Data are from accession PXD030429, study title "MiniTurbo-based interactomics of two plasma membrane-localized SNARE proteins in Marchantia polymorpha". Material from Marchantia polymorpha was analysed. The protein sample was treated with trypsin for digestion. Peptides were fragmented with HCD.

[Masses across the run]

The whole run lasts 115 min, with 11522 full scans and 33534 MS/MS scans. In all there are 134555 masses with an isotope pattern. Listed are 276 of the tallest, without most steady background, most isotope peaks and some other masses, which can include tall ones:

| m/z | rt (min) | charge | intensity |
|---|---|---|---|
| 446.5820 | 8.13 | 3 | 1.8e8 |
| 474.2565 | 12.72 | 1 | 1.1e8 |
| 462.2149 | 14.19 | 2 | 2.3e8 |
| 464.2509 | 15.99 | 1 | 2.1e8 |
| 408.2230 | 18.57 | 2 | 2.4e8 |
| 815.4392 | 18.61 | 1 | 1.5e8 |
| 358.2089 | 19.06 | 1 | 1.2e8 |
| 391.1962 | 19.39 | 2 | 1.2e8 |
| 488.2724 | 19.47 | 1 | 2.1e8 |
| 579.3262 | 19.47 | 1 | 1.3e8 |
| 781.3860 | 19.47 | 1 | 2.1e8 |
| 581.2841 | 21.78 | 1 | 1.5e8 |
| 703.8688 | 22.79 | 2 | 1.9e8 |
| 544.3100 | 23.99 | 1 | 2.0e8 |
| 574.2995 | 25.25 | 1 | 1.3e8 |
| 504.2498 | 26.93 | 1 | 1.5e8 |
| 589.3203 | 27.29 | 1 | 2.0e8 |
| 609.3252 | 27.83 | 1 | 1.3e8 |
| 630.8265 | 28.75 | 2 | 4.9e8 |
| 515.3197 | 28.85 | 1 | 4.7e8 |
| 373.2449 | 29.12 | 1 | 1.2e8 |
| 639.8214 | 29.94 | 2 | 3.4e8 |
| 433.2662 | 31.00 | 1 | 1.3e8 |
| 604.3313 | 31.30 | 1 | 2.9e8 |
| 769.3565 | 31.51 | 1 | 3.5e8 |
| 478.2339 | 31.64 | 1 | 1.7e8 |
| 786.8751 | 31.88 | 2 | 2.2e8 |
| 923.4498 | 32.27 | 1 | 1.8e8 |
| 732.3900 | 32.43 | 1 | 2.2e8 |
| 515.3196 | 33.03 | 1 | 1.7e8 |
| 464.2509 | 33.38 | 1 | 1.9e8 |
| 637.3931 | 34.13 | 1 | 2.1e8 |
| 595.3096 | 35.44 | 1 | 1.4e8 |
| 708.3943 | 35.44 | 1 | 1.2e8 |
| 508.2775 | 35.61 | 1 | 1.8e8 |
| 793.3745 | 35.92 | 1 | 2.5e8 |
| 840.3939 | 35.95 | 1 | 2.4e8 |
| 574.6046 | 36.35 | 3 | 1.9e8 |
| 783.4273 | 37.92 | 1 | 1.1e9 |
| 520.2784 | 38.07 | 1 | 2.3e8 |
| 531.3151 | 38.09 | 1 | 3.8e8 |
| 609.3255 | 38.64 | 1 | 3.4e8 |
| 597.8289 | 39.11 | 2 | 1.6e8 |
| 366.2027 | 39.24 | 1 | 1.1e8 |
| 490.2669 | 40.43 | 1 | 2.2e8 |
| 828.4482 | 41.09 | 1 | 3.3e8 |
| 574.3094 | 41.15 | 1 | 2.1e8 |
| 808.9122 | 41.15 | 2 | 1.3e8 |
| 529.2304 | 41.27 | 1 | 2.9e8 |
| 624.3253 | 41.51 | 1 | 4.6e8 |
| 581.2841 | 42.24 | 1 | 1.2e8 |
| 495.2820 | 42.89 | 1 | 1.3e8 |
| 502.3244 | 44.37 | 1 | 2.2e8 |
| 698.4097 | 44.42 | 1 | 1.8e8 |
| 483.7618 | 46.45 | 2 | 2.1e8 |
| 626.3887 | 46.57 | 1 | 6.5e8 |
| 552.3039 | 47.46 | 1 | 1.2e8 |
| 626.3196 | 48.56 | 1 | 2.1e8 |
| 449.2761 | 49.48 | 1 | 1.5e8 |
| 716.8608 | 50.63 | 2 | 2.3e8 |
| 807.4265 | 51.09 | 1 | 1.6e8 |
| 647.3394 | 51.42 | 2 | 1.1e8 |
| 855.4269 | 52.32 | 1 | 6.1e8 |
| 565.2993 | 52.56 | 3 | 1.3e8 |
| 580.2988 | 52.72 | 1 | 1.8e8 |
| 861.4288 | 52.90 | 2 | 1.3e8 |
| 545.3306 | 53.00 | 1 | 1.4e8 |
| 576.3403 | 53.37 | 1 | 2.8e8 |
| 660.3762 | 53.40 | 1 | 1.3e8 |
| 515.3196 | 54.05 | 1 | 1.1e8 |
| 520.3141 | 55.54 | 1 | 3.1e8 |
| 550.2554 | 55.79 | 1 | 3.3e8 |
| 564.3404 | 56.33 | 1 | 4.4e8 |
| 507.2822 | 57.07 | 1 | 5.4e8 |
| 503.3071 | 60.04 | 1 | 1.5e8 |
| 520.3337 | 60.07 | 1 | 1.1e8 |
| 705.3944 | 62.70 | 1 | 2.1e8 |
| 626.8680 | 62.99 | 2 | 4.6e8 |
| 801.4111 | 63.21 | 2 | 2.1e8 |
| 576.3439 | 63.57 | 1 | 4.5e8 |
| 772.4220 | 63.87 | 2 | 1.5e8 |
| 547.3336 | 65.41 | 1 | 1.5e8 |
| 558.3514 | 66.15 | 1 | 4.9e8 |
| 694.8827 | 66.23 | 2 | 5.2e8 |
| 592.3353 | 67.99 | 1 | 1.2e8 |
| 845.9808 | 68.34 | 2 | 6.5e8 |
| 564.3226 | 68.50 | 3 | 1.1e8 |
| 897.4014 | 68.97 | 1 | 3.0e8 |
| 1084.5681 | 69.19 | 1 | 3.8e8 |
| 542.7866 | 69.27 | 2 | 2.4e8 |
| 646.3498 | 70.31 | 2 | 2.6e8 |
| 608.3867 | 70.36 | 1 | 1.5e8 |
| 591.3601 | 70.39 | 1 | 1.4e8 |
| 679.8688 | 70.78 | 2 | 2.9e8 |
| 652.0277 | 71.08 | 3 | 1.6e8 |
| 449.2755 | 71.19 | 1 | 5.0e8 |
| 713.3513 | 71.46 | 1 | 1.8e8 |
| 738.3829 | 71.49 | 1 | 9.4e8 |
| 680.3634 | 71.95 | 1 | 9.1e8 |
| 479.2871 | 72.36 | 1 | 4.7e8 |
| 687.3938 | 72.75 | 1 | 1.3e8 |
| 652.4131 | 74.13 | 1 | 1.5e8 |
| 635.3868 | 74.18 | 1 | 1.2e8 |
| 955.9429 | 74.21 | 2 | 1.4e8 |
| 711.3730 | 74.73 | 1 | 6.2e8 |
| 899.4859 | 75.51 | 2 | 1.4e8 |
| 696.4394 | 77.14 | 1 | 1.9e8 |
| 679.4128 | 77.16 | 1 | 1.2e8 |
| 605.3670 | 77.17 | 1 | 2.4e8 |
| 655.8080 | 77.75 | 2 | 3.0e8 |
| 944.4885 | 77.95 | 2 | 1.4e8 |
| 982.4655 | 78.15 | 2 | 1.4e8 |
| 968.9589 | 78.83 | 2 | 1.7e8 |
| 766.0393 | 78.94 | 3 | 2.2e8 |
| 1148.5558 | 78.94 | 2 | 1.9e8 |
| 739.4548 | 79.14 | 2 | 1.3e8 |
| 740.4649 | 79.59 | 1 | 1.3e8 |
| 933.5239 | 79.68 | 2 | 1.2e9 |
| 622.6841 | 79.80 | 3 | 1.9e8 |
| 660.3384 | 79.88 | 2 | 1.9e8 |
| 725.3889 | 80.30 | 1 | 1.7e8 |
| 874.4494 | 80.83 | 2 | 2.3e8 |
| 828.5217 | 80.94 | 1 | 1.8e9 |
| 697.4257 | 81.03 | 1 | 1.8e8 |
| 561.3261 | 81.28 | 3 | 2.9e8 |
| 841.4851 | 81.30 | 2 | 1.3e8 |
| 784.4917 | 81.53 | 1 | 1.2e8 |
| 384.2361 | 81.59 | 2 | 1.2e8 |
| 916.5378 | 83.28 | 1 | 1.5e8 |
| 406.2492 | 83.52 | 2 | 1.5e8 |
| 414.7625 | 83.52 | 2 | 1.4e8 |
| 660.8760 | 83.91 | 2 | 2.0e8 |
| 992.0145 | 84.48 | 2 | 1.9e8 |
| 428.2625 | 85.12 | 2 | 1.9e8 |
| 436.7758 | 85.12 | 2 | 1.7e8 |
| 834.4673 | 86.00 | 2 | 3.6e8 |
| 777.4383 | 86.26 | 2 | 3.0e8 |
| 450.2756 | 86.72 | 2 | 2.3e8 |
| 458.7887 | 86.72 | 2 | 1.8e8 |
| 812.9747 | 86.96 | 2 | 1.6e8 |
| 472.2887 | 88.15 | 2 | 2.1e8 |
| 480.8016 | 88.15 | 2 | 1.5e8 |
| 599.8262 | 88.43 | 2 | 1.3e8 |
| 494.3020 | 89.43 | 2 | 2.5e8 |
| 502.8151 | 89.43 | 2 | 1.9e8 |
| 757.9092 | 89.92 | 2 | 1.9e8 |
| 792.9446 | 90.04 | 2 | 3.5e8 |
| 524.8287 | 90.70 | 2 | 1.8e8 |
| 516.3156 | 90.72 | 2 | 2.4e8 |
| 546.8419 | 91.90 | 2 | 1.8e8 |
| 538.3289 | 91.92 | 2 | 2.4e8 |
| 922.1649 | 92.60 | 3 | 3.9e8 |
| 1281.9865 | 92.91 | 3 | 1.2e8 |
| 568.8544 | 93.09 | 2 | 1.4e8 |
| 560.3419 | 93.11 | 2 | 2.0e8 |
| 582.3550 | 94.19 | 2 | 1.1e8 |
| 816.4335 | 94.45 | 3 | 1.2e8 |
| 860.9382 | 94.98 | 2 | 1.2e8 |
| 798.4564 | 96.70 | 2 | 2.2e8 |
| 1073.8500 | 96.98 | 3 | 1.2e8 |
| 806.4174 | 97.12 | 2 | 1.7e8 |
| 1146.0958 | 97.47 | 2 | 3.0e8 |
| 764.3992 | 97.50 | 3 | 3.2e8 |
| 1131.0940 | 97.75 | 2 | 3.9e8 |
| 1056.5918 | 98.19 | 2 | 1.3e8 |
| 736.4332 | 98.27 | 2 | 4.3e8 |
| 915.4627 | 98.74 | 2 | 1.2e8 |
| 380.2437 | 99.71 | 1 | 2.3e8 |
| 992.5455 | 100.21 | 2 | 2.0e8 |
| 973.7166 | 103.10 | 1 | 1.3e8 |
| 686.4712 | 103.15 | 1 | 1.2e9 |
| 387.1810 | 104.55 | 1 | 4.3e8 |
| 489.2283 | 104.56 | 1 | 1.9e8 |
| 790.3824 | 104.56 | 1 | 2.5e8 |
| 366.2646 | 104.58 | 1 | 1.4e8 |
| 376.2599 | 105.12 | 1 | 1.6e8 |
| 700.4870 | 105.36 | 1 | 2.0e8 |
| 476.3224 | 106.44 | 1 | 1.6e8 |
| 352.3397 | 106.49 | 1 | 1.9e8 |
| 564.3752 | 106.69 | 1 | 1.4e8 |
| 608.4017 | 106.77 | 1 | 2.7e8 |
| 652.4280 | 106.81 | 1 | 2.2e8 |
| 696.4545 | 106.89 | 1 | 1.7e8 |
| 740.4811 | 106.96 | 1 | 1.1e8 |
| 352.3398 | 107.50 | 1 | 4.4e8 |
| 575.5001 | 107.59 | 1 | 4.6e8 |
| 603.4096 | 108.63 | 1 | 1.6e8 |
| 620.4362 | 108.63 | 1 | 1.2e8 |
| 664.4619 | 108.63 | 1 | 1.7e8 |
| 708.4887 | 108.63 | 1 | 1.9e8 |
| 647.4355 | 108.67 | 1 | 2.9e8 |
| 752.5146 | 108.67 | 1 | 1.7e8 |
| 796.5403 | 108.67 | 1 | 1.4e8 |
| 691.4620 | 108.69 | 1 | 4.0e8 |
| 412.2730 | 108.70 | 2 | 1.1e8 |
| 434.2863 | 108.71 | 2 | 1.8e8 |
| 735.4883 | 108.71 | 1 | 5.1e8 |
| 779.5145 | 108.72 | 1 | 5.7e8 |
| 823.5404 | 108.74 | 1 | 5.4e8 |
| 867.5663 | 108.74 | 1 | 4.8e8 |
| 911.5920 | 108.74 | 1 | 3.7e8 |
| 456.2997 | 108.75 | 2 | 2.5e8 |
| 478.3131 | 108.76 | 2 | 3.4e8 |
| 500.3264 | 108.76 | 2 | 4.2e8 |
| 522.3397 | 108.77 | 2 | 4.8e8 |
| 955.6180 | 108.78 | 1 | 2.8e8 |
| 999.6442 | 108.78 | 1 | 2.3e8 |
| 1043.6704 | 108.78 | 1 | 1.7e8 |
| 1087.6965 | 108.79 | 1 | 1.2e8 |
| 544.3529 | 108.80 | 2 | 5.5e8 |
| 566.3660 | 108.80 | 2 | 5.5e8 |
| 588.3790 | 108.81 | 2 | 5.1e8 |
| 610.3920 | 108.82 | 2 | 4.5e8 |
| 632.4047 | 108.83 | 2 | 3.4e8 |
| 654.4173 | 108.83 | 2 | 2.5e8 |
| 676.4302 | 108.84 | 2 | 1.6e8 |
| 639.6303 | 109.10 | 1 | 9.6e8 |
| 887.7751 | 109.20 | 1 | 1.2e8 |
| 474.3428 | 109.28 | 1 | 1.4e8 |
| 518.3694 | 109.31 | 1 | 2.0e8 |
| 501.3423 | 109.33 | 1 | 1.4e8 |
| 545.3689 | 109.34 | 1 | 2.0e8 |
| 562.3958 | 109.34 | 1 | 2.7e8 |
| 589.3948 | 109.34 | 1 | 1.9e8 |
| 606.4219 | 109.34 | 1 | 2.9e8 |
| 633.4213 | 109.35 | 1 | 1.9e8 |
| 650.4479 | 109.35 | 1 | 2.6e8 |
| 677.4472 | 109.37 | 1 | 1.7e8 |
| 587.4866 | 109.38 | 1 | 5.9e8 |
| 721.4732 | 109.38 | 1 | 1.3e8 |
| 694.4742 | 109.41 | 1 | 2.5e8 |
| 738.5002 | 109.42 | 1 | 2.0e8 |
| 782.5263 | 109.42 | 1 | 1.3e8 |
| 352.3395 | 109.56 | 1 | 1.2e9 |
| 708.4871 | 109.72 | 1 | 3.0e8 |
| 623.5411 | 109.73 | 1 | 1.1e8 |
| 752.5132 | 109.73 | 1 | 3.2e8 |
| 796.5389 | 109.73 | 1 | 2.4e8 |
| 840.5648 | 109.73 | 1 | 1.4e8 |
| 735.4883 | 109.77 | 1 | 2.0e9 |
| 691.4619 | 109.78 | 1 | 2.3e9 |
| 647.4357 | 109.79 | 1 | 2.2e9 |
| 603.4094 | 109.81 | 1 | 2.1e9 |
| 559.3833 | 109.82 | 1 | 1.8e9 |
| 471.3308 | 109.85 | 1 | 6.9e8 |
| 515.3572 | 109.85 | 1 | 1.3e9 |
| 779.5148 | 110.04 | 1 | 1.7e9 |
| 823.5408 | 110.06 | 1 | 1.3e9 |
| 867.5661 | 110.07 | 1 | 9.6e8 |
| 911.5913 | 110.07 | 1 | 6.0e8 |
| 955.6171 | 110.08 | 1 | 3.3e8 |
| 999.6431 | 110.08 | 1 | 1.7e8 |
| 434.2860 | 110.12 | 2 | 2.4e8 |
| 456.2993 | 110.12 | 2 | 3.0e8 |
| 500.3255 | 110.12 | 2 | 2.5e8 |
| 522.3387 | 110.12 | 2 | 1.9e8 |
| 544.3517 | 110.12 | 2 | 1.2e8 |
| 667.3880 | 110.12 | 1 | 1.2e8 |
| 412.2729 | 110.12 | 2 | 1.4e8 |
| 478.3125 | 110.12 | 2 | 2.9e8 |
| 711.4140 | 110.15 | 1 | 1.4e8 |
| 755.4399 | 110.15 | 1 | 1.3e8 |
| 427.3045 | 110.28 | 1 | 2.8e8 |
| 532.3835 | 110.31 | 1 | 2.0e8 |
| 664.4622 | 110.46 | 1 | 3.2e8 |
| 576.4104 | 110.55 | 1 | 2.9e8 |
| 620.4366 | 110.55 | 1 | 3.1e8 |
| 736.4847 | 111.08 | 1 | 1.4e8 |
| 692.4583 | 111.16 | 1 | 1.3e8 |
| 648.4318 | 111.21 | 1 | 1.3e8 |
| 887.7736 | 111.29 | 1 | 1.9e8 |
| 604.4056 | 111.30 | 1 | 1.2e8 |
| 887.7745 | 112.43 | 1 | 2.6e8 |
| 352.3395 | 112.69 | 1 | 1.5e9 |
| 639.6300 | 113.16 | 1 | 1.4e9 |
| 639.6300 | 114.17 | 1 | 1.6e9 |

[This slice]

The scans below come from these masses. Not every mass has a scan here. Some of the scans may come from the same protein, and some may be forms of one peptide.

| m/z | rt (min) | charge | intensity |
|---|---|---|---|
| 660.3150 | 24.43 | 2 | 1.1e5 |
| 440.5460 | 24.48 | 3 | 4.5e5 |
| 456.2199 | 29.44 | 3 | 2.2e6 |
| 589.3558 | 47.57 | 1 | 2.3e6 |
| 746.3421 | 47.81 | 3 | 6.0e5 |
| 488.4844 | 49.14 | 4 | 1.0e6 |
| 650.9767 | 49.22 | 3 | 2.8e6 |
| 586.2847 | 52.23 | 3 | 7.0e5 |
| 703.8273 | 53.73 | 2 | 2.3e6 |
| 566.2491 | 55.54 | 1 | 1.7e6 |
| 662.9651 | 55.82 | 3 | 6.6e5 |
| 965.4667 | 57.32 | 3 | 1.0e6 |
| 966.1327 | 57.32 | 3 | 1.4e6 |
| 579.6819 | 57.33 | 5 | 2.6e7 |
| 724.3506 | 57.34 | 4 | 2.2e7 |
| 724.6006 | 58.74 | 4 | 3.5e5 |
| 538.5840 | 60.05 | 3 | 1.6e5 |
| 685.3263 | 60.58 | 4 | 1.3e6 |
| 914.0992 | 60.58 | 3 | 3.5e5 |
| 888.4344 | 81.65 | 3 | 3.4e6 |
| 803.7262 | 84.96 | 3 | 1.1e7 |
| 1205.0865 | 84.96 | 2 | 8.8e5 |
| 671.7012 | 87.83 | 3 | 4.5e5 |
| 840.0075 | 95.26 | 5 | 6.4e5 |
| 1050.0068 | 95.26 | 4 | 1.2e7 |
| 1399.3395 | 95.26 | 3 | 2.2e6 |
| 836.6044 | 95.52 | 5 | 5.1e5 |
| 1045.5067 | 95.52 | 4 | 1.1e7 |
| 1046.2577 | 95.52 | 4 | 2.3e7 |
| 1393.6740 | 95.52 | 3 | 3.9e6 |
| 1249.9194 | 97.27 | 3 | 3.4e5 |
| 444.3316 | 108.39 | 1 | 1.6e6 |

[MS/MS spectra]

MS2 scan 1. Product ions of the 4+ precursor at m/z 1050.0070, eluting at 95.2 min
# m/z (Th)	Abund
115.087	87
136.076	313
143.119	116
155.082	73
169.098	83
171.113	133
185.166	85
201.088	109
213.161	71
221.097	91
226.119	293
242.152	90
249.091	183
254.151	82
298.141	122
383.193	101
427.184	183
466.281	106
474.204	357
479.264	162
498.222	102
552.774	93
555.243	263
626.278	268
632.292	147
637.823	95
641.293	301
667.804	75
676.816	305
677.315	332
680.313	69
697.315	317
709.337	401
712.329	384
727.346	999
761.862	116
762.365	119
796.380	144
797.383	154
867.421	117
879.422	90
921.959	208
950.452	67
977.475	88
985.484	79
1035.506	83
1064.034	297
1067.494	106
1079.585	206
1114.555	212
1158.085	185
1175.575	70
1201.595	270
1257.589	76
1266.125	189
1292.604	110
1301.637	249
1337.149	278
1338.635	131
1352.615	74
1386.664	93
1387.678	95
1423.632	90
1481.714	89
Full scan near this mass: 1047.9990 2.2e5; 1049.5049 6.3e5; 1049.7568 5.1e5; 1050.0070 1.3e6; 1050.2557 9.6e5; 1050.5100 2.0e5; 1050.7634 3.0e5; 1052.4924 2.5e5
Suggested sequence: M[Oxidation]TPQPGVPAEEAGAAVAAESSTGTWTTVWTDGLTNLDRYK isolated at M+2 90%
Matched peaks:
b7	727.346
b7-H2O	709.337
b4	474.204
immonium Y	136.076
y18++	1064.034
internal PQ	226.119
y24++	1337.149
y21++	1201.595
internal PAEEAG	555.243
y23++	1301.637
y19++	1114.555
y9	1079.585
y22++	1266.125
y20++	1158.085
internal PAEE	427.184
b2	249.091
internal PQPGV	479.264
internal AV	171.113
internal PAE	298.141
internal AV-CO	143.119
y23-H2O++	1292.604
internal AE	201.088
y3	466.281
internal PAEEA	498.222
y25++	1386.664
a2	221.097
b15	1423.632
internal AAV	242.152
y12	1481.714
internal PA	169.098
y17++	1035.506
internal PGV	254.151
y22-NH3++	1257.589
b14	1352.615
internal PG	155.082

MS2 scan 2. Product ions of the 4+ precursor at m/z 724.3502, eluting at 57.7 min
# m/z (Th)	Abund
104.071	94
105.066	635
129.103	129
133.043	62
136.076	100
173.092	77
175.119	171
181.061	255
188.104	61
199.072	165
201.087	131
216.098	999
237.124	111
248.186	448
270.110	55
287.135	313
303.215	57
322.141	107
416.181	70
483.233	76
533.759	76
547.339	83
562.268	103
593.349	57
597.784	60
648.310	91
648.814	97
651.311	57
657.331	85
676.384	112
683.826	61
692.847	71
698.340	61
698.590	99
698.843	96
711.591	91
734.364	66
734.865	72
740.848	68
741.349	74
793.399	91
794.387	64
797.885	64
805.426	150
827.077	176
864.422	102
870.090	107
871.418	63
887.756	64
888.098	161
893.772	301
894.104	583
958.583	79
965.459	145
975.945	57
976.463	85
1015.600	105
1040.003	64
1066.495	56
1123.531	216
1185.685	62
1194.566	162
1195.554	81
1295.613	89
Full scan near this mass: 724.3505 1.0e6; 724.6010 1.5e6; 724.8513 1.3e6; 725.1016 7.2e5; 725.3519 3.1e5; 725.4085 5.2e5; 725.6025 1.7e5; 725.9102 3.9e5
Suggested sequence: SQAETGEIKGHYLNATAGTC[Carbamidomethyl]EEMLKR 99%
Matched peaks:
b2	216.098
y24+++ 13C	894.104
b3	287.135
y24+++	893.772
y9	1123.531
y22+++	827.077
y1	175.119
b2-NH3	199.072
y10	1194.566
y6	805.426
y7	965.459
internal AE	201.087
y5	676.384
y23+++	870.090
y9++	562.268
immonium Y	136.076
y11++ 13C	648.814
b13-H2O++	698.843
y11++	648.310
y21+++	793.399
y11	1295.613
y4	547.339
internal AT	173.092
y7++	483.233
y8++	533.759
y13++ 13C	741.349
b4	416.181
y13++	740.848
y18++	1040.003
immonium C(cam)	133.043
a2	188.104
y12++	683.826
y10++	597.784
b12++	651.311
y2	303.215
y8	1066.495
b3-NH3	270.110

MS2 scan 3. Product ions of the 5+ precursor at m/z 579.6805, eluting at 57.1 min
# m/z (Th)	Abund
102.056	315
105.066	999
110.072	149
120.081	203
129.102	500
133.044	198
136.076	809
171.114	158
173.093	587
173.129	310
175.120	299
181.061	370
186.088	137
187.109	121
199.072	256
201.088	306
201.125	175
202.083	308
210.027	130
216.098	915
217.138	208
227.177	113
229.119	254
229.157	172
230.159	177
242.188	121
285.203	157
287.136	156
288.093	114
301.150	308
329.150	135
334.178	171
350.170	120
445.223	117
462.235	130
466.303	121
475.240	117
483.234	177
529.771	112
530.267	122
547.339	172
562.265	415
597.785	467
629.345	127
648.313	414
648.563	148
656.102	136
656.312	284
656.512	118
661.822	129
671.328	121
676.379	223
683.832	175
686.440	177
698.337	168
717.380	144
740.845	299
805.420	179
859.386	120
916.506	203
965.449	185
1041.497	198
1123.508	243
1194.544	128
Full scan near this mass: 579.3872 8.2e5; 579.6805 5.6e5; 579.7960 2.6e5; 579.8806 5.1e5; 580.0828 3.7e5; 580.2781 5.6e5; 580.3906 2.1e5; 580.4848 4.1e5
The same neutral mass as scan 2, at another charge. Shared peaks include scan 2's y7++, y9, y9++, y10, y10++, y11++, y12++ and y13++.
Suggested sequence: SQAETGEIKGHYLNATAGTC[Carbamidomethyl]EEMLKR 90%
Matched peaks:
b2	216.098
immonium Y	136.076
y10++	597.785
y9++	562.265
y11++	648.313
immonium E	102.056
internal ATAG	301.150
y1	175.120
y13++	740.845
b2-NH3	199.072
y9	1123.508
y5	676.379
immonium C(cam)	133.044
y7	965.449
y6	805.420
y7++	483.234
y12++	683.832
y4	547.339
y2-H2O	285.203
b3	287.136
immonium H	110.072
internal YLNA	462.235
y10	1194.544

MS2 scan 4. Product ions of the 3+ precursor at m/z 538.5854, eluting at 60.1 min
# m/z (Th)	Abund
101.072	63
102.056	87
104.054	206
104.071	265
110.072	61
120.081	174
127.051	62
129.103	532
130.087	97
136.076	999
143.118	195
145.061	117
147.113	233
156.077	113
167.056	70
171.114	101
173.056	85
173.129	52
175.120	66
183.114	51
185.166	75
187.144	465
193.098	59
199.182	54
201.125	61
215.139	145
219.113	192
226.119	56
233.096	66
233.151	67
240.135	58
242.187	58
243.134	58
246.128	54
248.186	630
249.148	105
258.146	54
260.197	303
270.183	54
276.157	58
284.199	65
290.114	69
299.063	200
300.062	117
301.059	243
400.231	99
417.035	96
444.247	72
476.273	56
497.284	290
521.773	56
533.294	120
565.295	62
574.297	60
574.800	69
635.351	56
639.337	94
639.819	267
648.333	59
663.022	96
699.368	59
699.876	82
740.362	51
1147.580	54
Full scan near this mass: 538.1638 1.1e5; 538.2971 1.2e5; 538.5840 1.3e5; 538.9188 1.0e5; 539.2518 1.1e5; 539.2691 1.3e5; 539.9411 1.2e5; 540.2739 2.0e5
Suggested sequence: DGYMEEDKLTGDLK 90%
Matched peaks:
immonium Y	136.076
y1-H2O	129.103
y2	260.197
y11++	639.819
y1	147.113
immonium M	104.054
y5	533.294
a2	145.061
y1-NH3	130.087
immonium E	102.056
b2	173.056
y10++ 13C	574.800
y10-H2O++	565.295
y10++	574.297
y2-H2O	242.187
y5-H2O++	258.146
y10	1147.580

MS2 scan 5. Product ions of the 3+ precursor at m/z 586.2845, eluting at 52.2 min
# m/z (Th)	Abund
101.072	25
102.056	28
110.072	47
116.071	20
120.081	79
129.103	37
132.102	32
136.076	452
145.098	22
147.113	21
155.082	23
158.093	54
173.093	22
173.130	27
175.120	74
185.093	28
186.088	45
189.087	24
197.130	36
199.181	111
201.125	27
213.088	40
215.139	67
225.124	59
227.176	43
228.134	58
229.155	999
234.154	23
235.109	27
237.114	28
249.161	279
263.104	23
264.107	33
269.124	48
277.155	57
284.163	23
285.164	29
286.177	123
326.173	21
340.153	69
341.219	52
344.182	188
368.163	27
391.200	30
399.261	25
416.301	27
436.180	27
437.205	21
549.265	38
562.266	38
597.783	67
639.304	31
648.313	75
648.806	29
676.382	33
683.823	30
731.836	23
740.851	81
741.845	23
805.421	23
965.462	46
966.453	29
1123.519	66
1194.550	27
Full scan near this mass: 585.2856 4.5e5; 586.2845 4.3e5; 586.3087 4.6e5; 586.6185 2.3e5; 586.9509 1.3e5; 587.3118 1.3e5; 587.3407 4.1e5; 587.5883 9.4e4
Compared with scan 3, this peptide measures about 1137.53 Da lighter. Recurring here: scan 3's y7, y9, y9++, y10, y10++, y11++, y12++ and y13++.
Suggested sequence: YLNATAGTC[Carbamidomethyl]EEMLKR 99%
Matched peaks:
immonium Y	136.076
a2	249.161
y13++	740.851
y11++	648.313
y1	175.120
y10++	597.783
y9	1123.519
b2	277.155
y1-NH3	158.093
y7	965.462
y9++	562.266
y5	676.382
y11-H2O++	639.304
y12++	683.823
b3	391.200
immonium E	102.056
y10	1194.550
y3	416.301
y6	805.421
y13-H2O++	731.836

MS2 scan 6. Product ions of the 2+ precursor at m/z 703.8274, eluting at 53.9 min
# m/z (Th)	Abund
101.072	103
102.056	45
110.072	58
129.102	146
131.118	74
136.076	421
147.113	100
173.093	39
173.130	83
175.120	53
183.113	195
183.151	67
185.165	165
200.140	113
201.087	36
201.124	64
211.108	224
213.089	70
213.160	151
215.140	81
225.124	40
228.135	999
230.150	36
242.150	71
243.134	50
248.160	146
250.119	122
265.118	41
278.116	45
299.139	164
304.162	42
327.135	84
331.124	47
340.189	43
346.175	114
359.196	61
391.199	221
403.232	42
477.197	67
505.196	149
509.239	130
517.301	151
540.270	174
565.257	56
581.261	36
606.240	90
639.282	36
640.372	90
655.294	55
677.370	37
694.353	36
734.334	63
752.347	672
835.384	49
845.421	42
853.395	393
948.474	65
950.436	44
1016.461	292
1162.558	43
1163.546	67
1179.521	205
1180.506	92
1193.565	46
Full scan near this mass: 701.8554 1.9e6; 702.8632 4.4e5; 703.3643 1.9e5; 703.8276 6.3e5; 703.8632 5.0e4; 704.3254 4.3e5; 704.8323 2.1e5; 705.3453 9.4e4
Suggested sequence: LNYYTPDYETK 99%
Matched peaks:
b2	228.135
immonium Y	136.076
y7	853.395
y8	1016.461
b2-NH3	211.108
b3	391.199
y9	1179.521
y4	540.270
internal YY-CO	299.139
internal PDYE	505.196
y2	248.160
y1-H2O	129.102
internal NY-CO	250.119
a2	200.140
y1	147.113
internal PDYET	606.240
internal YY	327.135
internal PD	213.089
internal YTPD	477.197
y6-H2O	734.334
y3-H2O	359.196
y5	655.294
y7-H2O	835.384
immonium E	102.056
internal NY	278.116
internal YT	265.118
y2-H2O	230.150
y9-H2O++	581.261

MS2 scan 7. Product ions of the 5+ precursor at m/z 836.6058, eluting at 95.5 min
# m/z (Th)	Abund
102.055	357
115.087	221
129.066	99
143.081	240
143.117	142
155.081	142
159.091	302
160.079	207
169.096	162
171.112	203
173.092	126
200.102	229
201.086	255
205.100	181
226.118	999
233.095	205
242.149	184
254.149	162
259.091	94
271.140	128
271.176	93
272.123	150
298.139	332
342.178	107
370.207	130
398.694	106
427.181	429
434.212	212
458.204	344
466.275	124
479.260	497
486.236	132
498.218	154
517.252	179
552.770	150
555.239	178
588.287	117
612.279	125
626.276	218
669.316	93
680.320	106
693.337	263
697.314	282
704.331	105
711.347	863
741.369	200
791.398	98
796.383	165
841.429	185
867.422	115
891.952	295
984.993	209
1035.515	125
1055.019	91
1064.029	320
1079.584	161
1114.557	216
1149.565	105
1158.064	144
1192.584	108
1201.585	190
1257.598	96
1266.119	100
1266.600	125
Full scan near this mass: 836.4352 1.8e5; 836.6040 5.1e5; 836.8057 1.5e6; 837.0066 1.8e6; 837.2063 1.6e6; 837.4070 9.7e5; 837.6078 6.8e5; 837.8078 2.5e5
Suggested sequence: MTPQPGVPAEEAGAAVAAESSTGTWTTVWTDGLTNLDRYK 90%
Matched peaks:
b7	711.347
internal PQPGV	479.260
internal PAEE	427.181
immonium E	102.055
b4	458.204
internal PAE	298.139
y18++	1064.029
immonium W	159.091
y15++	891.952
b7-H2O	693.337
internal AGA	200.102
y19++	1114.557
y16++	984.993
b2	233.095
y12++	741.369
y21++	1201.585
y14++	841.429
internal AAV	242.149
a2	205.100
internal PAEEAG	555.239
internal PGV	254.149
y9	1079.584
internal PAEEA	498.218
internal AAE	272.123
y20++	1158.064
internal AGAA	271.140
b6	612.279
y17++	1035.515
y3	466.275
y21-H2O++	1192.584
y6-NH3	791.398
y22-NH3++	1257.598
y18-H2O++	1055.019

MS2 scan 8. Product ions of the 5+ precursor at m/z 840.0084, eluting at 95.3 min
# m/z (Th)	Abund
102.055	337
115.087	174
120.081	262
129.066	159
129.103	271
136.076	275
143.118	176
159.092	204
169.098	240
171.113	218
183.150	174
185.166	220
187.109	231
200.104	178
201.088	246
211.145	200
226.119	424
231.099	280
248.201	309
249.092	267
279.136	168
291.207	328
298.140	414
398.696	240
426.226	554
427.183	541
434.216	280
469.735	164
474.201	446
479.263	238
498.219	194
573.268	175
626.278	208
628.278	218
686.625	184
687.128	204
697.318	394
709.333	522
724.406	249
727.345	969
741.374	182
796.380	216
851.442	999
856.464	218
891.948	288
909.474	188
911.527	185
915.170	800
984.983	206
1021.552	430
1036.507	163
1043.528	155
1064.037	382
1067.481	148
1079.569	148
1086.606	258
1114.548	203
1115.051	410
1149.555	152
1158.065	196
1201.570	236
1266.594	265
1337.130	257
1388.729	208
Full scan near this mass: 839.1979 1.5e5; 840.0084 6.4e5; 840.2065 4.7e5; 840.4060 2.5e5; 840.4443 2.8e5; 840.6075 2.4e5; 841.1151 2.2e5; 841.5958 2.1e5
Suggested sequence: M[Oxidation]TPQPGVPAEEAGAAVAAESSTGTWTTVWTDGLTNLDRYK isolated at M+1 90%
Matched peaks:
b7	727.345
internal PAEE	427.183
b7-H2O	709.333
b4	474.201
internal PAE	298.140
y19++ 13C	1115.051
y18++	1064.037
immonium E	102.055
y15++	891.948
immonium Y	136.076
y1-H2O	129.103
b2	249.092
y24++	1337.130
internal PQPGV	479.263
y21++	1201.570
b6	628.278
y16++	984.983
immonium W	159.092
y19++	1114.548
y20++	1158.065
internal PAEEA	498.219
y7	909.474
y12++	741.374
internal AGA	200.104
y20-NH3++	1149.555
y9	1079.569

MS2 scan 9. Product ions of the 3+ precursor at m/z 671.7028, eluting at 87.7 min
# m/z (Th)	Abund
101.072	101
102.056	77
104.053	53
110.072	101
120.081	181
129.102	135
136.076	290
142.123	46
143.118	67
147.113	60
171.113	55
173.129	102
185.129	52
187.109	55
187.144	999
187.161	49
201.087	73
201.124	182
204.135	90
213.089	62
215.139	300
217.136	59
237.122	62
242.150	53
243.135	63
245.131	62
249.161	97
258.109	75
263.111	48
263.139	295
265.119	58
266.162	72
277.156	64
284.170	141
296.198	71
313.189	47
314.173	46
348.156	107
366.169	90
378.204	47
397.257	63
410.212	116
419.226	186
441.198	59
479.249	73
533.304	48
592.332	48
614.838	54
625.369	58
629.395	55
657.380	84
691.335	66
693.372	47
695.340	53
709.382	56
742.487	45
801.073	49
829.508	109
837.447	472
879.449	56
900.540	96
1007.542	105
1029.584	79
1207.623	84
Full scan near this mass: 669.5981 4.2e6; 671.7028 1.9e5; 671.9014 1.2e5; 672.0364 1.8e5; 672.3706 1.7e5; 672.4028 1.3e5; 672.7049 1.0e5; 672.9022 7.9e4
Suggested sequence: TITTYLIAEGIPDIDIHK 99%
Matched peaks:
a2	187.144
y7	837.447
b2	215.139
immonium Y	136.076
y7++	419.226
y2	284.170
y1-H2O	129.102
internal TTY-H2O	348.156
y9	1007.542
immonium H	110.072
internal YL-CO	249.161
internal TTY	366.169
y11	1207.623
immonium E	102.056
internal AEG	258.109
internal AE	201.087
internal ITTY	479.249
y2-H2O	266.162
internal GI-CO	143.118
internal YL	277.156
y3	397.257
internal PD	213.089
internal TY-CO	237.122
y1	147.113
internal PDID	441.198
internal TY	265.119
y5	625.369
internal GI	171.113
internal IA	185.129
b6	693.372
internal TYL	378.204
y5++	313.189
internal IAE	314.173

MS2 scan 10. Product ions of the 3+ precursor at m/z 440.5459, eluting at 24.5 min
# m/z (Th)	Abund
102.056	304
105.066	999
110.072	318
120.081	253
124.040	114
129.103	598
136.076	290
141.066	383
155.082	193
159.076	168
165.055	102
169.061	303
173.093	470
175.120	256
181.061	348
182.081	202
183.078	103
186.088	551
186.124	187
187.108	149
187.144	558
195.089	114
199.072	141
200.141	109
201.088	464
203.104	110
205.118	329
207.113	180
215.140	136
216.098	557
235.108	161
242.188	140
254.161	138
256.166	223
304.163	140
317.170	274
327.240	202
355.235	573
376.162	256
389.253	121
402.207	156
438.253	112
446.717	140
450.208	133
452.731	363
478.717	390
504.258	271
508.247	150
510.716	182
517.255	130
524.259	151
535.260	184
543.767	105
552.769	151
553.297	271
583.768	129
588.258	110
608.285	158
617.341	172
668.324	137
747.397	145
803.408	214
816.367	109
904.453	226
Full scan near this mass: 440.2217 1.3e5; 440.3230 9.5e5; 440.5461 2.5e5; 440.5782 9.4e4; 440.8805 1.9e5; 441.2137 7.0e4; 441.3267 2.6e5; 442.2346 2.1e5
Suggested sequence: SQAETGEIKGHY 99%
Matched peaks:
b2	216.098
y8++	452.731
immonium H	110.072
immonium E	102.056
immonium Y	136.076
y4	504.258
y3	376.162
y8	904.453
y7	803.408
y1	182.081
y5	617.341
y11-NH3++	608.285
y7++	402.207
y10++	552.769
y9-H2O++	508.247
b2-NH3	199.072
y9++	517.255
b8	816.367
y10-H2O++	543.767

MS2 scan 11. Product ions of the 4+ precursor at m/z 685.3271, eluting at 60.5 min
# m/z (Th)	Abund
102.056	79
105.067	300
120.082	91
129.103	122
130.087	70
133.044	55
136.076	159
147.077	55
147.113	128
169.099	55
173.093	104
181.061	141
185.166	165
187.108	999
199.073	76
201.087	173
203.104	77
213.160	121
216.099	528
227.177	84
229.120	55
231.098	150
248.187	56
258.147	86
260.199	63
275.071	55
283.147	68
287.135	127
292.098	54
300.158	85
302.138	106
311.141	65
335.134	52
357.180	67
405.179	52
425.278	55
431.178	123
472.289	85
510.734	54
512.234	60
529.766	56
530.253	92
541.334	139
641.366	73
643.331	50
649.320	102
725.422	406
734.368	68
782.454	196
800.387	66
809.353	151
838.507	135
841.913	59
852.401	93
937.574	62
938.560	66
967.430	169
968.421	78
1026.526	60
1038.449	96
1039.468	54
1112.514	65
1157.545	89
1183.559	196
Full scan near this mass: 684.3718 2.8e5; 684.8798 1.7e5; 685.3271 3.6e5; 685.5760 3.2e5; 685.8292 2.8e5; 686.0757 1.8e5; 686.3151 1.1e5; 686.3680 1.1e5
Against scan 3, this peptide measures about 156.09 Da lighter. Recurring here: scan 3's b2 and b3. Shifted by that mass: that scan's y6 to 649.320 (y5 here), y7 to 809.353 (y6 here), y9 to 967.430 (y8 here), y10 to 1038.449 (y9 here).
Suggested sequence: SQAETGEIKGHYLNATAGTC[Carbamidomethyl]EEMLK 90%
Matched peaks:
b2	216.099
y8	967.430
immonium Y	136.076
y6	809.353
y1	147.113
b3	287.135
y1-H2O	129.103
y5	649.320
y9	1038.449
internal GEI	300.158
immonium E	102.056
b2-NH3	199.073
y1-NH3	130.087
b15++	800.387
y2	260.199
b16-H2O++	841.913
immonium C(cam)	133.044
y9-H2O++	510.734
y6++	405.179

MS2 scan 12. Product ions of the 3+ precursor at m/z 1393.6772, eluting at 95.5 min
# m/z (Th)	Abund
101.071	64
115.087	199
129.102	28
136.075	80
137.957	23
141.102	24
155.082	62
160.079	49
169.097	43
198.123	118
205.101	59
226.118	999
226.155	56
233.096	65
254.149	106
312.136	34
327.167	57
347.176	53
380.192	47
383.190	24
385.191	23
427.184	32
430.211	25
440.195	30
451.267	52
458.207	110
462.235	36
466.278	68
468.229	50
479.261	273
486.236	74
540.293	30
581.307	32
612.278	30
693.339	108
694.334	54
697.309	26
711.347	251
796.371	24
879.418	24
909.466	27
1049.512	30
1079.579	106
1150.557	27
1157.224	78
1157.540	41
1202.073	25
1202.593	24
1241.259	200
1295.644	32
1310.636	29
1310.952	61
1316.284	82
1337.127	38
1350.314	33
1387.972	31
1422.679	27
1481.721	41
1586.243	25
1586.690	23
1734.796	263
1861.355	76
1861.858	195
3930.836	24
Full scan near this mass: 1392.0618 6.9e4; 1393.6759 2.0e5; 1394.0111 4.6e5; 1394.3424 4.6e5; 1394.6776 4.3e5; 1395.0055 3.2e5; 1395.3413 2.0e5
The same neutral mass as scan 7, in a different charge state and at about the same time. The peaks in common include scan 7's b2, b4, b6, b7, y3 and y9.
Suggested sequence: MTPQPGVPAEEAGAAVAAESSTGTWTTVWTDGLTNLDRYK 90%
Matched peaks:
internal PQPGV	479.261
b7	711.347
b4	458.207
b7-H2O	693.339
y9	1079.579
internal PGV	254.149
immonium Y	136.075
y3	466.278
b2	233.096
immonium Q	101.071
a2	205.101
internal TPQ	327.167
b7-NH3	694.334
internal PQPG	380.192
y12	1481.721
y24++	1337.127
b3-H2O	312.136
internal PAEE	427.184
y11	1295.644
y4	581.307
precursor-NH3+++	1387.972
b6	612.278
y9++	540.293
b4-H2O	440.195
y1-H2O	129.102
y7	909.466
y30++	1586.243
a4	430.211

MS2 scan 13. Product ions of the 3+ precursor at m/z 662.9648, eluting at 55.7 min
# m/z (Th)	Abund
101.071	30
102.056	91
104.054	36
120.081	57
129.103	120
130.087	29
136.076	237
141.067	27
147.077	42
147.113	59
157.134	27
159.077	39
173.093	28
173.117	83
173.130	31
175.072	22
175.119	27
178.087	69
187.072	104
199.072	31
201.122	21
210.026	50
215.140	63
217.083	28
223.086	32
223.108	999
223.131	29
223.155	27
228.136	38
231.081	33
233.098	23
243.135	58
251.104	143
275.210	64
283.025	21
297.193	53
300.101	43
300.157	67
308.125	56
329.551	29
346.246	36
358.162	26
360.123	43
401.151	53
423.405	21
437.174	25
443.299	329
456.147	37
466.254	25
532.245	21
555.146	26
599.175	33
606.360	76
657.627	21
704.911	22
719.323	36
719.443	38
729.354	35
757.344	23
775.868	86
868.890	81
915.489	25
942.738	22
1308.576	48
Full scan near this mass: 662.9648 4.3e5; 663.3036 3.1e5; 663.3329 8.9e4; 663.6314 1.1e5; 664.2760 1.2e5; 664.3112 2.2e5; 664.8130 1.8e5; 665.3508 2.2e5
Suggested sequence: SYGELEDDDDEIYPAKK 99%
Matched peaks:
a2	223.108
y4	443.299
immonium Y	136.076
b2	251.104
y1-H2O	129.103
internal GE	187.072
immonium E	102.056
y13++	775.868
y15++	868.890
y5	606.360
internal GEL	300.157
y2	275.210
internal EL-CO	215.140
y1	147.113
internal EL	243.135
b3	308.125
internal PAK	297.193
internal GE-CO	159.077
y6	719.443
y12++	719.323
y3	346.246
y1-NH3	130.087
internal LED	358.162
b4	437.174
b5-H2O	532.245

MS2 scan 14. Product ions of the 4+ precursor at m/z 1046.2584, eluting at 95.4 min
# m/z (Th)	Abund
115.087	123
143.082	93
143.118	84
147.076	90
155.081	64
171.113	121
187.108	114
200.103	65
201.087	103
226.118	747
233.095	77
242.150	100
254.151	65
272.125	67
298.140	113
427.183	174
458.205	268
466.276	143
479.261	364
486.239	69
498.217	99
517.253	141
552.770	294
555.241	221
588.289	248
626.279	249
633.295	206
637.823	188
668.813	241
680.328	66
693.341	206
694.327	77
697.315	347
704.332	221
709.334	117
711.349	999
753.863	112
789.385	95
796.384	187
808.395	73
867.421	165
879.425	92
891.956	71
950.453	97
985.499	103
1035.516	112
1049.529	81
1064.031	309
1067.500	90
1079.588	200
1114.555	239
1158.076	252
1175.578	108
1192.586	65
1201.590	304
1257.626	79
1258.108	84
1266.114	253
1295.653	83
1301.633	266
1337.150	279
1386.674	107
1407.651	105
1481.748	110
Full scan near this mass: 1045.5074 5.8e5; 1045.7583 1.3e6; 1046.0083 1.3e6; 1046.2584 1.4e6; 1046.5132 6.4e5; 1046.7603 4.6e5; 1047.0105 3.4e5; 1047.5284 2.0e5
Suggested sequence: MTPQPGVPAEEAGAAVAAESSTGTWTTVWTDGLTNLDRYK isolated at M+3 90%
Matched peaks:
b7	711.349
internal PQ	226.118
internal PQPGV	479.261
y18++	1064.031
y21++	1201.590
y24++	1337.150
b4	458.205
y23++	1301.633
y22++	1266.114
y20++	1158.076
y19++	1114.555
internal PAEEAG	555.241
b7-H2O	693.341
y9	1079.588
internal PAEE	427.183
y3	466.276
internal AA-CO	115.087
internal AV	171.113
internal PAE	298.140
y17++	1035.516
y12	1481.748
y25++	1386.674
b15	1407.651
internal AE	201.087
internal AAV	242.150
internal PAEEA	498.217
internal AA	143.082
b9	879.425
y2-NH3++	147.076
internal AV-CO	143.118
y11	1295.653
b7-NH3	694.327
b2	233.095
b8	808.395
y15++	891.956
internal AAE	272.125
y21-H2O++	1192.586
internal PGV	254.151
internal AGA	200.103
internal PG	155.081

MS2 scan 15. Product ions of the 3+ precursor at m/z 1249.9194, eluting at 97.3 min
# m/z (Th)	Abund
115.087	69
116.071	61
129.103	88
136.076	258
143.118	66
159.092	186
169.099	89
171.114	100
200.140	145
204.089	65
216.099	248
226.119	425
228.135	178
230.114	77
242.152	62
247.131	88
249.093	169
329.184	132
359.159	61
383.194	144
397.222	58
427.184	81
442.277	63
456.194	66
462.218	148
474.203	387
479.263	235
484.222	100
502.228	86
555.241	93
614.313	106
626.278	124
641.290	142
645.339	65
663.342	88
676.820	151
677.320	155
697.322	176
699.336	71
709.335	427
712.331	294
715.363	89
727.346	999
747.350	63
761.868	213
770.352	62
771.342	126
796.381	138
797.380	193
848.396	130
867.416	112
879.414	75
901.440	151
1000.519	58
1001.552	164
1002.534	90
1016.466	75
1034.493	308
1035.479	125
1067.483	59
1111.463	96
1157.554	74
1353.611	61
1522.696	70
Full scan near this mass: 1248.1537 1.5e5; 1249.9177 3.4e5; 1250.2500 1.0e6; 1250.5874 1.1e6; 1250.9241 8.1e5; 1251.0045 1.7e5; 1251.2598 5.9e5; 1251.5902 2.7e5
Suggested sequence: M[Oxidation]TPQPGVPAEEAGAAVAAESSTGTWTTVWTDGLTNLD 90%
Matched peaks:
b7	727.346
b7-H2O	709.335
b4	474.203
y9	1034.493
internal PQPGV	479.263
immonium W	159.092
b2	249.093
y4	462.218
internal LTN	329.184
y8	848.396
y6-H2O	614.313
internal PAEEAG	555.241
y2	247.131
internal VWTD	502.228
internal PAEE	427.184
y9-H2O	1016.466
b16	1522.696
b4-H2O	456.194
y7	747.350
internal AAV	242.152
internal AAES	359.159

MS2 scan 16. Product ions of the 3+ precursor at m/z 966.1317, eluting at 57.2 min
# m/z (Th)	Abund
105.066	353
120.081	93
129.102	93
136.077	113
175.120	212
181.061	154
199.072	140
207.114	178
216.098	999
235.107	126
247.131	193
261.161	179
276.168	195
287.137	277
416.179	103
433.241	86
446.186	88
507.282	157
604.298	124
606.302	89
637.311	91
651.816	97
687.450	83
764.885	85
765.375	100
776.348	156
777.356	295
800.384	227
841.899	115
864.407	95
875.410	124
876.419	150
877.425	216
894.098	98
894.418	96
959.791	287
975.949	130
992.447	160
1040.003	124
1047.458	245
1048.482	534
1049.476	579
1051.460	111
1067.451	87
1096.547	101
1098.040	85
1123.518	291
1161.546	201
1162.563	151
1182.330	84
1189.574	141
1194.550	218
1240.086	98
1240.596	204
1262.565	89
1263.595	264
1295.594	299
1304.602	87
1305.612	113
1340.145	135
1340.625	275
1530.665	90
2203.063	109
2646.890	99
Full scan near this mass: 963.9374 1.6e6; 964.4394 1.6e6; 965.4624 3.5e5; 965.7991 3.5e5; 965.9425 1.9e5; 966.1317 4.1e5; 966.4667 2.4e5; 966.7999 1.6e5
Suggested sequence: SQAETGEIKGHYLNATAGTC[Carbamidomethyl]EEMLKR isolated at M+2 90%
Matched peaks:
b2	216.098
y8-NH3	1049.476
y8-H2O	1048.482
y11	1295.594
y9	1123.518
precursor-NH3+++	959.791
b3	287.137
b15++	800.384
y10	1194.550
b17-H2O++	877.425
y1	175.120
y22++ 13C	1240.596
y21++	1189.574
b2-NH3	199.072
y24++	1340.145
y17++	975.949
y18++	1040.003
b16-H2O++	841.899
immonium Y	136.077
b4	416.179
y19++	1096.547
y22++	1240.086
b14++	764.885

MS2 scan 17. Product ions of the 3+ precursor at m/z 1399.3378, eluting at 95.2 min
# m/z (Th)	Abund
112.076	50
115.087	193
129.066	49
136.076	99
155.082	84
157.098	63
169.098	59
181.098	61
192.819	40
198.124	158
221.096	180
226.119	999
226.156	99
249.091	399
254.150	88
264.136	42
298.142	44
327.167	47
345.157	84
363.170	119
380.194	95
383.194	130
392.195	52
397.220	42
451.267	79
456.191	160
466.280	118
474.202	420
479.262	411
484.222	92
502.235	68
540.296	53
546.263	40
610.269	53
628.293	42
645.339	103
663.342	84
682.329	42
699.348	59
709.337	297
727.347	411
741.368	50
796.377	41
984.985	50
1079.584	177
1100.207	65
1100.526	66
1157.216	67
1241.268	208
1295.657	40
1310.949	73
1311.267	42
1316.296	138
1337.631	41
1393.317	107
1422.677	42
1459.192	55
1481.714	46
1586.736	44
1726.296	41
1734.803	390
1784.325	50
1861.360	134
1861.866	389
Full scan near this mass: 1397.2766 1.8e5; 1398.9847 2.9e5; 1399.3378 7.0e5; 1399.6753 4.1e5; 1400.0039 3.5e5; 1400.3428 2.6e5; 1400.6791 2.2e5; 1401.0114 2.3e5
Suggested sequence: M[Oxidation]TPQPGVPAEEAGAAVAAESSTGTWTTVWTDGLTNLDRYK isolated at M+1 60%
Matched peaks:
b4	474.202
b7	727.347
internal PQPGV	479.262
b2	249.091
y33++	1734.803
b7-H2O	709.337
a2	221.096
y9	1079.584
b4-H2O	456.191
y3	466.280
precursor-NH3+++	1393.317
immonium Y	136.076
internal PQPG	380.194
internal PGV	254.150
internal GTW	345.157
b7-CH4SO	663.342
a7	699.348
b6-H2O	610.269
y9++	540.296
y16++	984.985
y12++	741.368
internal TPQ	327.167
y12	1481.714
internal PAE	298.142
y33-NH3++	1726.296
y11	1295.657

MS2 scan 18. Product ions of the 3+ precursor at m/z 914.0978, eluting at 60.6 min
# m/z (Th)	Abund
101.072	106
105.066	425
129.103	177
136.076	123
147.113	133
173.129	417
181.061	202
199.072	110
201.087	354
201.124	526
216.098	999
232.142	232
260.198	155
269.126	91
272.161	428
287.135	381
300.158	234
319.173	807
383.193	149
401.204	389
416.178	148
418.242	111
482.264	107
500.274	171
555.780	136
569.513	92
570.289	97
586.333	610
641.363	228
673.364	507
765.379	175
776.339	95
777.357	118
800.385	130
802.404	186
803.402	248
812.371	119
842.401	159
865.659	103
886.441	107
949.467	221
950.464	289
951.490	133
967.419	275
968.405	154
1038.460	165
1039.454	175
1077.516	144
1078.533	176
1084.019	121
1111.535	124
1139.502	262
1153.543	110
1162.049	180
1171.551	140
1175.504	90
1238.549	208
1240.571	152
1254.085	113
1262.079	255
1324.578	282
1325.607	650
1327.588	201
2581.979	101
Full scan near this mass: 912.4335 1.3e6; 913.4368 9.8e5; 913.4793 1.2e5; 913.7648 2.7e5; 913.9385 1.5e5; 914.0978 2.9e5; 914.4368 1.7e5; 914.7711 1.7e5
Suggested sequence: SQAETGEIKGHYLNATAGTC[Carbamidomethyl]EEMLK isolated at M+2 90%
Matched peaks:
b2	216.098
internal TGEI	401.204
b3	287.135
y12	1324.578
y8	967.419
y10	1139.502
y23++	1262.079
internal GEI	300.158
y21++	1162.049
y1-H2O	129.103
y9 13C	1039.454
y9	1038.460
b16-NH3++	842.401
y2	260.198
b4	416.178
y1	147.113
b15++	800.385
y20++	1111.535
immonium Y	136.076
y21-NH3++	1153.543
b2-NH3	199.072
b17++	886.441
immonium Q	101.072
b3-H2O	269.126

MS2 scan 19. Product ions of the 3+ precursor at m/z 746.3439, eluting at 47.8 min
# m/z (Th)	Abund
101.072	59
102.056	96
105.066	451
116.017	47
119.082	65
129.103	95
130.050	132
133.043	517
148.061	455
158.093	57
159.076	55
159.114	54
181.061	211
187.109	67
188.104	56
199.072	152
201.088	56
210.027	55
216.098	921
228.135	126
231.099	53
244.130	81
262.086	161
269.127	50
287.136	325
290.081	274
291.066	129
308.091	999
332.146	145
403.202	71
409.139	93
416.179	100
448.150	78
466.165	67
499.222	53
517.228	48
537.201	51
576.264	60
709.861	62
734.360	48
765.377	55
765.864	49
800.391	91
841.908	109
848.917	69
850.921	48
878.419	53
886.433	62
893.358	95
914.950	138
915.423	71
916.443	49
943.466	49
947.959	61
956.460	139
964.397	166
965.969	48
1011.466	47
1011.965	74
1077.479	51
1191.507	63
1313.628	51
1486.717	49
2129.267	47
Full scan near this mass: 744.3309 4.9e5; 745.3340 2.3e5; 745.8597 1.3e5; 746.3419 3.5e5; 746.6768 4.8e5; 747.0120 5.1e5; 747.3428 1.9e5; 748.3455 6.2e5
Compared with scan 11, the neutral mass is about 501.27 Da lighter. Recurring here: scan 11's b2, b3 and b15++. Shifted by that mass: scan 11's y6 to 308.091 (y2 here), y8 to 466.165 (y4 here).
Suggested sequence: SQAETGEIKGHYLNATAGTC[Carbamidomethyl]E 99%
Matched peaks:
y2	308.091
b2	216.098
immonium C(cam)	133.043
y1	148.061
b3	287.136
y2-H2O	290.081
internal TC[Carbamidomethyl]	262.086
b2-NH3	199.072
b19-H2O++	956.460
b18++	914.950
y1-H2O	130.050
internal LN	228.135
b16-H2O++	841.908
b4	416.179
immonium E	102.056
y3	409.139
b15++	800.391
internal ATA	244.130
y4-H2O	448.150
y19++ 13C	1011.965
y4	466.165
b17++	886.433
immonium Q	101.072
a2	188.104
internal AE	201.088
internal TG	159.076
internal ET	231.099
b5-H2O	499.222
y5	537.201
b3-H2O	269.127
b5	517.228
b16++	850.921
y19++	1011.466

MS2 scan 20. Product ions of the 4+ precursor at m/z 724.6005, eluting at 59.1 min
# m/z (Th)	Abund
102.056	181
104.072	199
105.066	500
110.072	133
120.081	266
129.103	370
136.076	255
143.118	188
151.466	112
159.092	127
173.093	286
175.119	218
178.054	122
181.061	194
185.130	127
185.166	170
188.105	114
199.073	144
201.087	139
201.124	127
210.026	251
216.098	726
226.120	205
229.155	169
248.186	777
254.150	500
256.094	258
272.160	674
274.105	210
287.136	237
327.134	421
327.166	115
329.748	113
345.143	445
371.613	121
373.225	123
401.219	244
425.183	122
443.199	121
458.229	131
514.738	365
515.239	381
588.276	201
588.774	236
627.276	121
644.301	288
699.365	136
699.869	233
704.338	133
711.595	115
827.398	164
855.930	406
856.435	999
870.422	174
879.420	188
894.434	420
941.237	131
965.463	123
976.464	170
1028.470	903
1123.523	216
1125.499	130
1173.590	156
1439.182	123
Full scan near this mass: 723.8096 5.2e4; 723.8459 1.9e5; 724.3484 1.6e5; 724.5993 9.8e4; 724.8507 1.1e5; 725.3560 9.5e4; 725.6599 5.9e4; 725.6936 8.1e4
Suggested sequence: SQAETGEIKGHYLNATAGTC[Carbamidomethyl]EEMLKR isolated at M+1 35%; SQAETGEIKGHYLN[Deamidated]ATAGTC[Carbamidomethyl]EEMLKR 20%
Matched peaks (top candidate):
b2	216.098
immonium Y	136.076
b3	287.136
y10-H2O++	588.774
y1	175.119
y9	1123.523
immonium E	102.056
y15-NH3++	870.422
b2-NH3	199.073
immonium H	110.072
y7	965.463
a2	188.105

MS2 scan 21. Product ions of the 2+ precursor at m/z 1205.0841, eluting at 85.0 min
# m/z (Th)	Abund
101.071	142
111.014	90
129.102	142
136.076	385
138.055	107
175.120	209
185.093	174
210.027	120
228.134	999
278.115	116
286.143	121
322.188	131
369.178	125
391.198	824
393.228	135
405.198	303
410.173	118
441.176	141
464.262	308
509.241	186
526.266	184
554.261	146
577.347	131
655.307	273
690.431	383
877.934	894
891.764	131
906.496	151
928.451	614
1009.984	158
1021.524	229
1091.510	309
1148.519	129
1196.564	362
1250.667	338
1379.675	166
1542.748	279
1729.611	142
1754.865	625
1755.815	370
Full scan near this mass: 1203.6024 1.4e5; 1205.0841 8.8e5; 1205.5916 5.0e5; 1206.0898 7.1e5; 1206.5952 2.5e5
Compared with scan 6, the neutral mass is about 1002.51 Da heavier. Shared peaks include scan 6's b2 and b3. Moved by the same mass: scan 6's y2 to 1250.667 (y11 here).
Suggested sequence: LNYYTPDYETKDTDILAAFR 99%
Matched peaks:
b2	228.134
y15++	877.934
b3	391.198
y15	1754.865
y16++	928.451
immonium Y	136.076
y6	690.431
precursor-NH3++	1196.564
y11	1250.667
y18++	1091.510
y4	464.262
b5	655.307
y9	1021.524
y1	175.120
a4	526.266
y17++	1009.984
y8	906.496
b4	554.261
internal NYY	441.176
y3	393.228
y5	577.347
y2	322.188
internal NY	278.115

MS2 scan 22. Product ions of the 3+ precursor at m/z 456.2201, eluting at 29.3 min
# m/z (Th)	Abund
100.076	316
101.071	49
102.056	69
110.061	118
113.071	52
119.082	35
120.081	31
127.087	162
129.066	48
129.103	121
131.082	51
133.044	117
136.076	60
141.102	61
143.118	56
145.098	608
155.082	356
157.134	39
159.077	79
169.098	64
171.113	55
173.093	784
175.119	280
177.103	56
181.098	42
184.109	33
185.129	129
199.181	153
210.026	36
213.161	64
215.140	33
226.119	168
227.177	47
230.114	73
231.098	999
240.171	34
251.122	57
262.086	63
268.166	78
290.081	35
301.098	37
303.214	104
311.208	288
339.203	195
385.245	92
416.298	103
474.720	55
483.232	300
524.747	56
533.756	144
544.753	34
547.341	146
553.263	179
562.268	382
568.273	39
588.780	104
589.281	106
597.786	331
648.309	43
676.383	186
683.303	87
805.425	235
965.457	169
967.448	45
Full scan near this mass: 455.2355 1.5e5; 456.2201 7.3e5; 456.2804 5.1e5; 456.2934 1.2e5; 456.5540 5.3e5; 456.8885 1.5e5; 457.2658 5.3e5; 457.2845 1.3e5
Relative to scan 5, this peptide measures about 390.19 Da lighter. Shared peaks include that scan's y1, y3, y5, y6, y7, y9++, y10++ and y11++.
Suggested sequence: ATAGTC[Carbamidomethyl]EEMLKR 99%
Matched peaks:
b2	173.093
a2	145.098
y9++	562.268
b2-H2O	155.082
y10++	597.786
y7++	483.232
y1	175.119
y6	805.425
y5	676.383
y9-H2O++	553.263
y7	965.457
b3-H2O	226.119
y4	547.341
y8++	533.756
immonium C(cam)	133.044
y10-H2O++ 13C	589.281
y10-H2O++	588.780
y2	303.214
y3	416.298
internal GT	159.077
internal TAG	230.114
immonium E	102.056
internal TC[Carbamidomethyl]	262.086
y8-H2O++	524.747
y7-NH3++	474.720
internal GT-CO	131.082
internal AG-CO	101.071
internal AG	129.066
y11++	648.309
internal C[Carbamidomethyl]E	290.081

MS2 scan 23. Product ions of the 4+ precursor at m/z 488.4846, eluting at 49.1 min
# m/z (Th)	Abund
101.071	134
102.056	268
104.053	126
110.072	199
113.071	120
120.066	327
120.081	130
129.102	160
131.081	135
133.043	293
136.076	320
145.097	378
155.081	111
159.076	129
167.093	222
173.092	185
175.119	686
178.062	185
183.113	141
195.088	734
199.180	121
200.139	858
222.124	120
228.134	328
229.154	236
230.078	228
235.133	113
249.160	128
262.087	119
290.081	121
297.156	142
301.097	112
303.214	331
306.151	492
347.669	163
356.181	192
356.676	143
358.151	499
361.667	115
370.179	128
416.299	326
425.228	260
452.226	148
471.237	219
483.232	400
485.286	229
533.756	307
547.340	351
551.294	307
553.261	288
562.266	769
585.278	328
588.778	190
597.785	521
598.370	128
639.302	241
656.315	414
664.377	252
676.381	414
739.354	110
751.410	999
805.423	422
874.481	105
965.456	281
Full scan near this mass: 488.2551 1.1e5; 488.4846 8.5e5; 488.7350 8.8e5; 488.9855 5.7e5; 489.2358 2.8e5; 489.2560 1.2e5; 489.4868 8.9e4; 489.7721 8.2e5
Relative to scan 5, this peptide measures about 194.08 Da heavier. The peaks in common include scan 5's y1, y3, y5, y6, y7, y9++ and y10++. Moved by the same mass: scan 5's b2 to 471.237 (b4 here), b3 to 585.278 (b5 here).
Suggested sequence: GHYLNATAGTC[Carbamidomethyl]EEMLKR 99%
Matched peaks:
y3-NH3++	200.139
y9++	562.266
b2	195.088
y1	175.119
y10++	597.785
b3	358.151
y6	805.423
y5	676.381
b6	656.315
y7++	483.232
internal AT-CO	145.097
y4	547.340
y2	303.214
b5	585.278
internal LN	228.134
y3	416.299
immonium Y	136.076
y8++	533.756
immonium C(cam)	133.043
y9-H2O++	553.261
y7	965.456
immonium E	102.056
y11-H2O++	639.302
a2	167.093
b4	471.237
immonium H	110.072
y10-H2O++	588.778
internal AT	173.092
internal GT-CO	131.081
internal GT	159.076
b7-H2O++	370.179
immonium M	104.053
internal C[Carbamidomethyl]E	290.081
internal TC[Carbamidomethyl]	262.087
internal AT-H2O	155.081
b7-H2O	739.354

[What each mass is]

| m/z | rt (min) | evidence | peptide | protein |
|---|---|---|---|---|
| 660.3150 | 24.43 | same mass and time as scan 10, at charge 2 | SQAETGEIKGHY | rbcL |
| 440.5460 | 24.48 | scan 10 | SQAETGEIKGHY | rbcL |
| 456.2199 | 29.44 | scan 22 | ATAGTC[Carbamidomethyl]EEMLKR | rbcL |
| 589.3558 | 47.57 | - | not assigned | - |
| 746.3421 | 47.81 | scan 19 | SQAETGEIKGHYLNATAGTC[Carbamidomethyl]E | rbcL |
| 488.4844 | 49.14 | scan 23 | GHYLNATAGTC[Carbamidomethyl]EEMLKR | rbcL |
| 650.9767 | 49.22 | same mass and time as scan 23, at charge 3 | GHYLNATAGTC[Carbamidomethyl]EEMLKR | rbcL |
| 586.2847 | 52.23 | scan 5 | YLNATAGTC[Carbamidomethyl]EEMLKR | rbcL |
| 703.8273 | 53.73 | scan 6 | LNYYTPDYETK | rbcL |
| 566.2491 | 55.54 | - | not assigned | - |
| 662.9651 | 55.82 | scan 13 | SYGELEDDDDEIYPAKK | Uncharacterized protein (A0A176VE73) |
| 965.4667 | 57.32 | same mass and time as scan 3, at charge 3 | SQAETGEIKGHYLNATAGTC[Carbamidomethyl]EEMLKR | rbcL |
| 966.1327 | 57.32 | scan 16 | SQAETGEIKGHYLNATAGTC[Carbamidomethyl]EEMLKR isolated at M+2 | rbcL |
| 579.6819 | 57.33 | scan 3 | SQAETGEIKGHYLNATAGTC[Carbamidomethyl]EEMLKR | rbcL |
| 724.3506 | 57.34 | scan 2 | SQAETGEIKGHYLNATAGTC[Carbamidomethyl]EEMLKR | rbcL |
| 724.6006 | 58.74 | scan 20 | SQAETGEIKGHYLNATAGTC[Carbamidomethyl]EEMLKR isolated at M+1 (only a guess) | rbcL, if the peptide is right |
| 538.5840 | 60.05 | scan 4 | DGYMEEDKLTGDLK | Uncharacterized protein (A0A176VE73) |
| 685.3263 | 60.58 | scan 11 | SQAETGEIKGHYLNATAGTC[Carbamidomethyl]EEMLK | rbcL |
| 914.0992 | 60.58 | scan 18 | SQAETGEIKGHYLNATAGTC[Carbamidomethyl]EEMLK isolated at M+2 | rbcL |
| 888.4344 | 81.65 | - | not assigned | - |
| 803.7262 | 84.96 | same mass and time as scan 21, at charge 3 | LNYYTPDYETKDTDILAAFR | rbcL |
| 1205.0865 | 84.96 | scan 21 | LNYYTPDYETKDTDILAAFR | rbcL |
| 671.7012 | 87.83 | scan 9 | TITTYLIAEGIPDIDIHK | phosphoglucomutase (alpha-D-glucose-1,6-bisphosphate-dependent) (A0A176WDE1) |
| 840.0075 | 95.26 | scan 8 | M[Oxidation]TPQPGVPAEEAGAAVAAESSTGTWTTVWTDGLTNLDRYK isolated at M+1 | rbcL |
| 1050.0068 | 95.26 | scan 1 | M[Oxidation]TPQPGVPAEEAGAAVAAESSTGTWTTVWTDGLTNLDRYK isolated at M+2 | rbcL |
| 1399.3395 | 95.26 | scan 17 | M[Oxidation]TPQPGVPAEEAGAAVAAESSTGTWTTVWTDGLTNLDRYK isolated at M+1 (uncertain) | rbcL, if the peptide is right |
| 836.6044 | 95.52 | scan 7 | MTPQPGVPAEEAGAAVAAESSTGTWTTVWTDGLTNLDRYK | rbcL |
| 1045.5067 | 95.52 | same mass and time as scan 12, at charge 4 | MTPQPGVPAEEAGAAVAAESSTGTWTTVWTDGLTNLDRYK | rbcL |
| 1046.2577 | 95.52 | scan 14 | MTPQPGVPAEEAGAAVAAESSTGTWTTVWTDGLTNLDRYK isolated at M+3 | rbcL |
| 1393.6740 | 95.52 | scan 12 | MTPQPGVPAEEAGAAVAAESSTGTWTTVWTDGLTNLDRYK | rbcL |
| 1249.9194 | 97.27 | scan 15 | M[Oxidation]TPQPGVPAEEAGAAVAAESSTGTWTTVWTDGLTNLD | rbcL |
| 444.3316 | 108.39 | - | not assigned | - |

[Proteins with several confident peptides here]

- Scans 1, 2, 3, 5, 6, 7, 8, 10, 11, 12, 14, 15, 16, 18, 19, 21, 22 and 23: 11 peptides of Ribulose bisphosphate carboxylase large chain (rbcL, X2KVH6). These scans cover residues 22-81 and 228-253 of its 475 residues. Scans 17 and 20 may belong here too.
- Scans 4 and 13: 2 peptides of Uncharacterized protein (AXG93_2899s1250, A0A176VE73). These scans cover residues 66-82 and 376-389 of its 459 residues.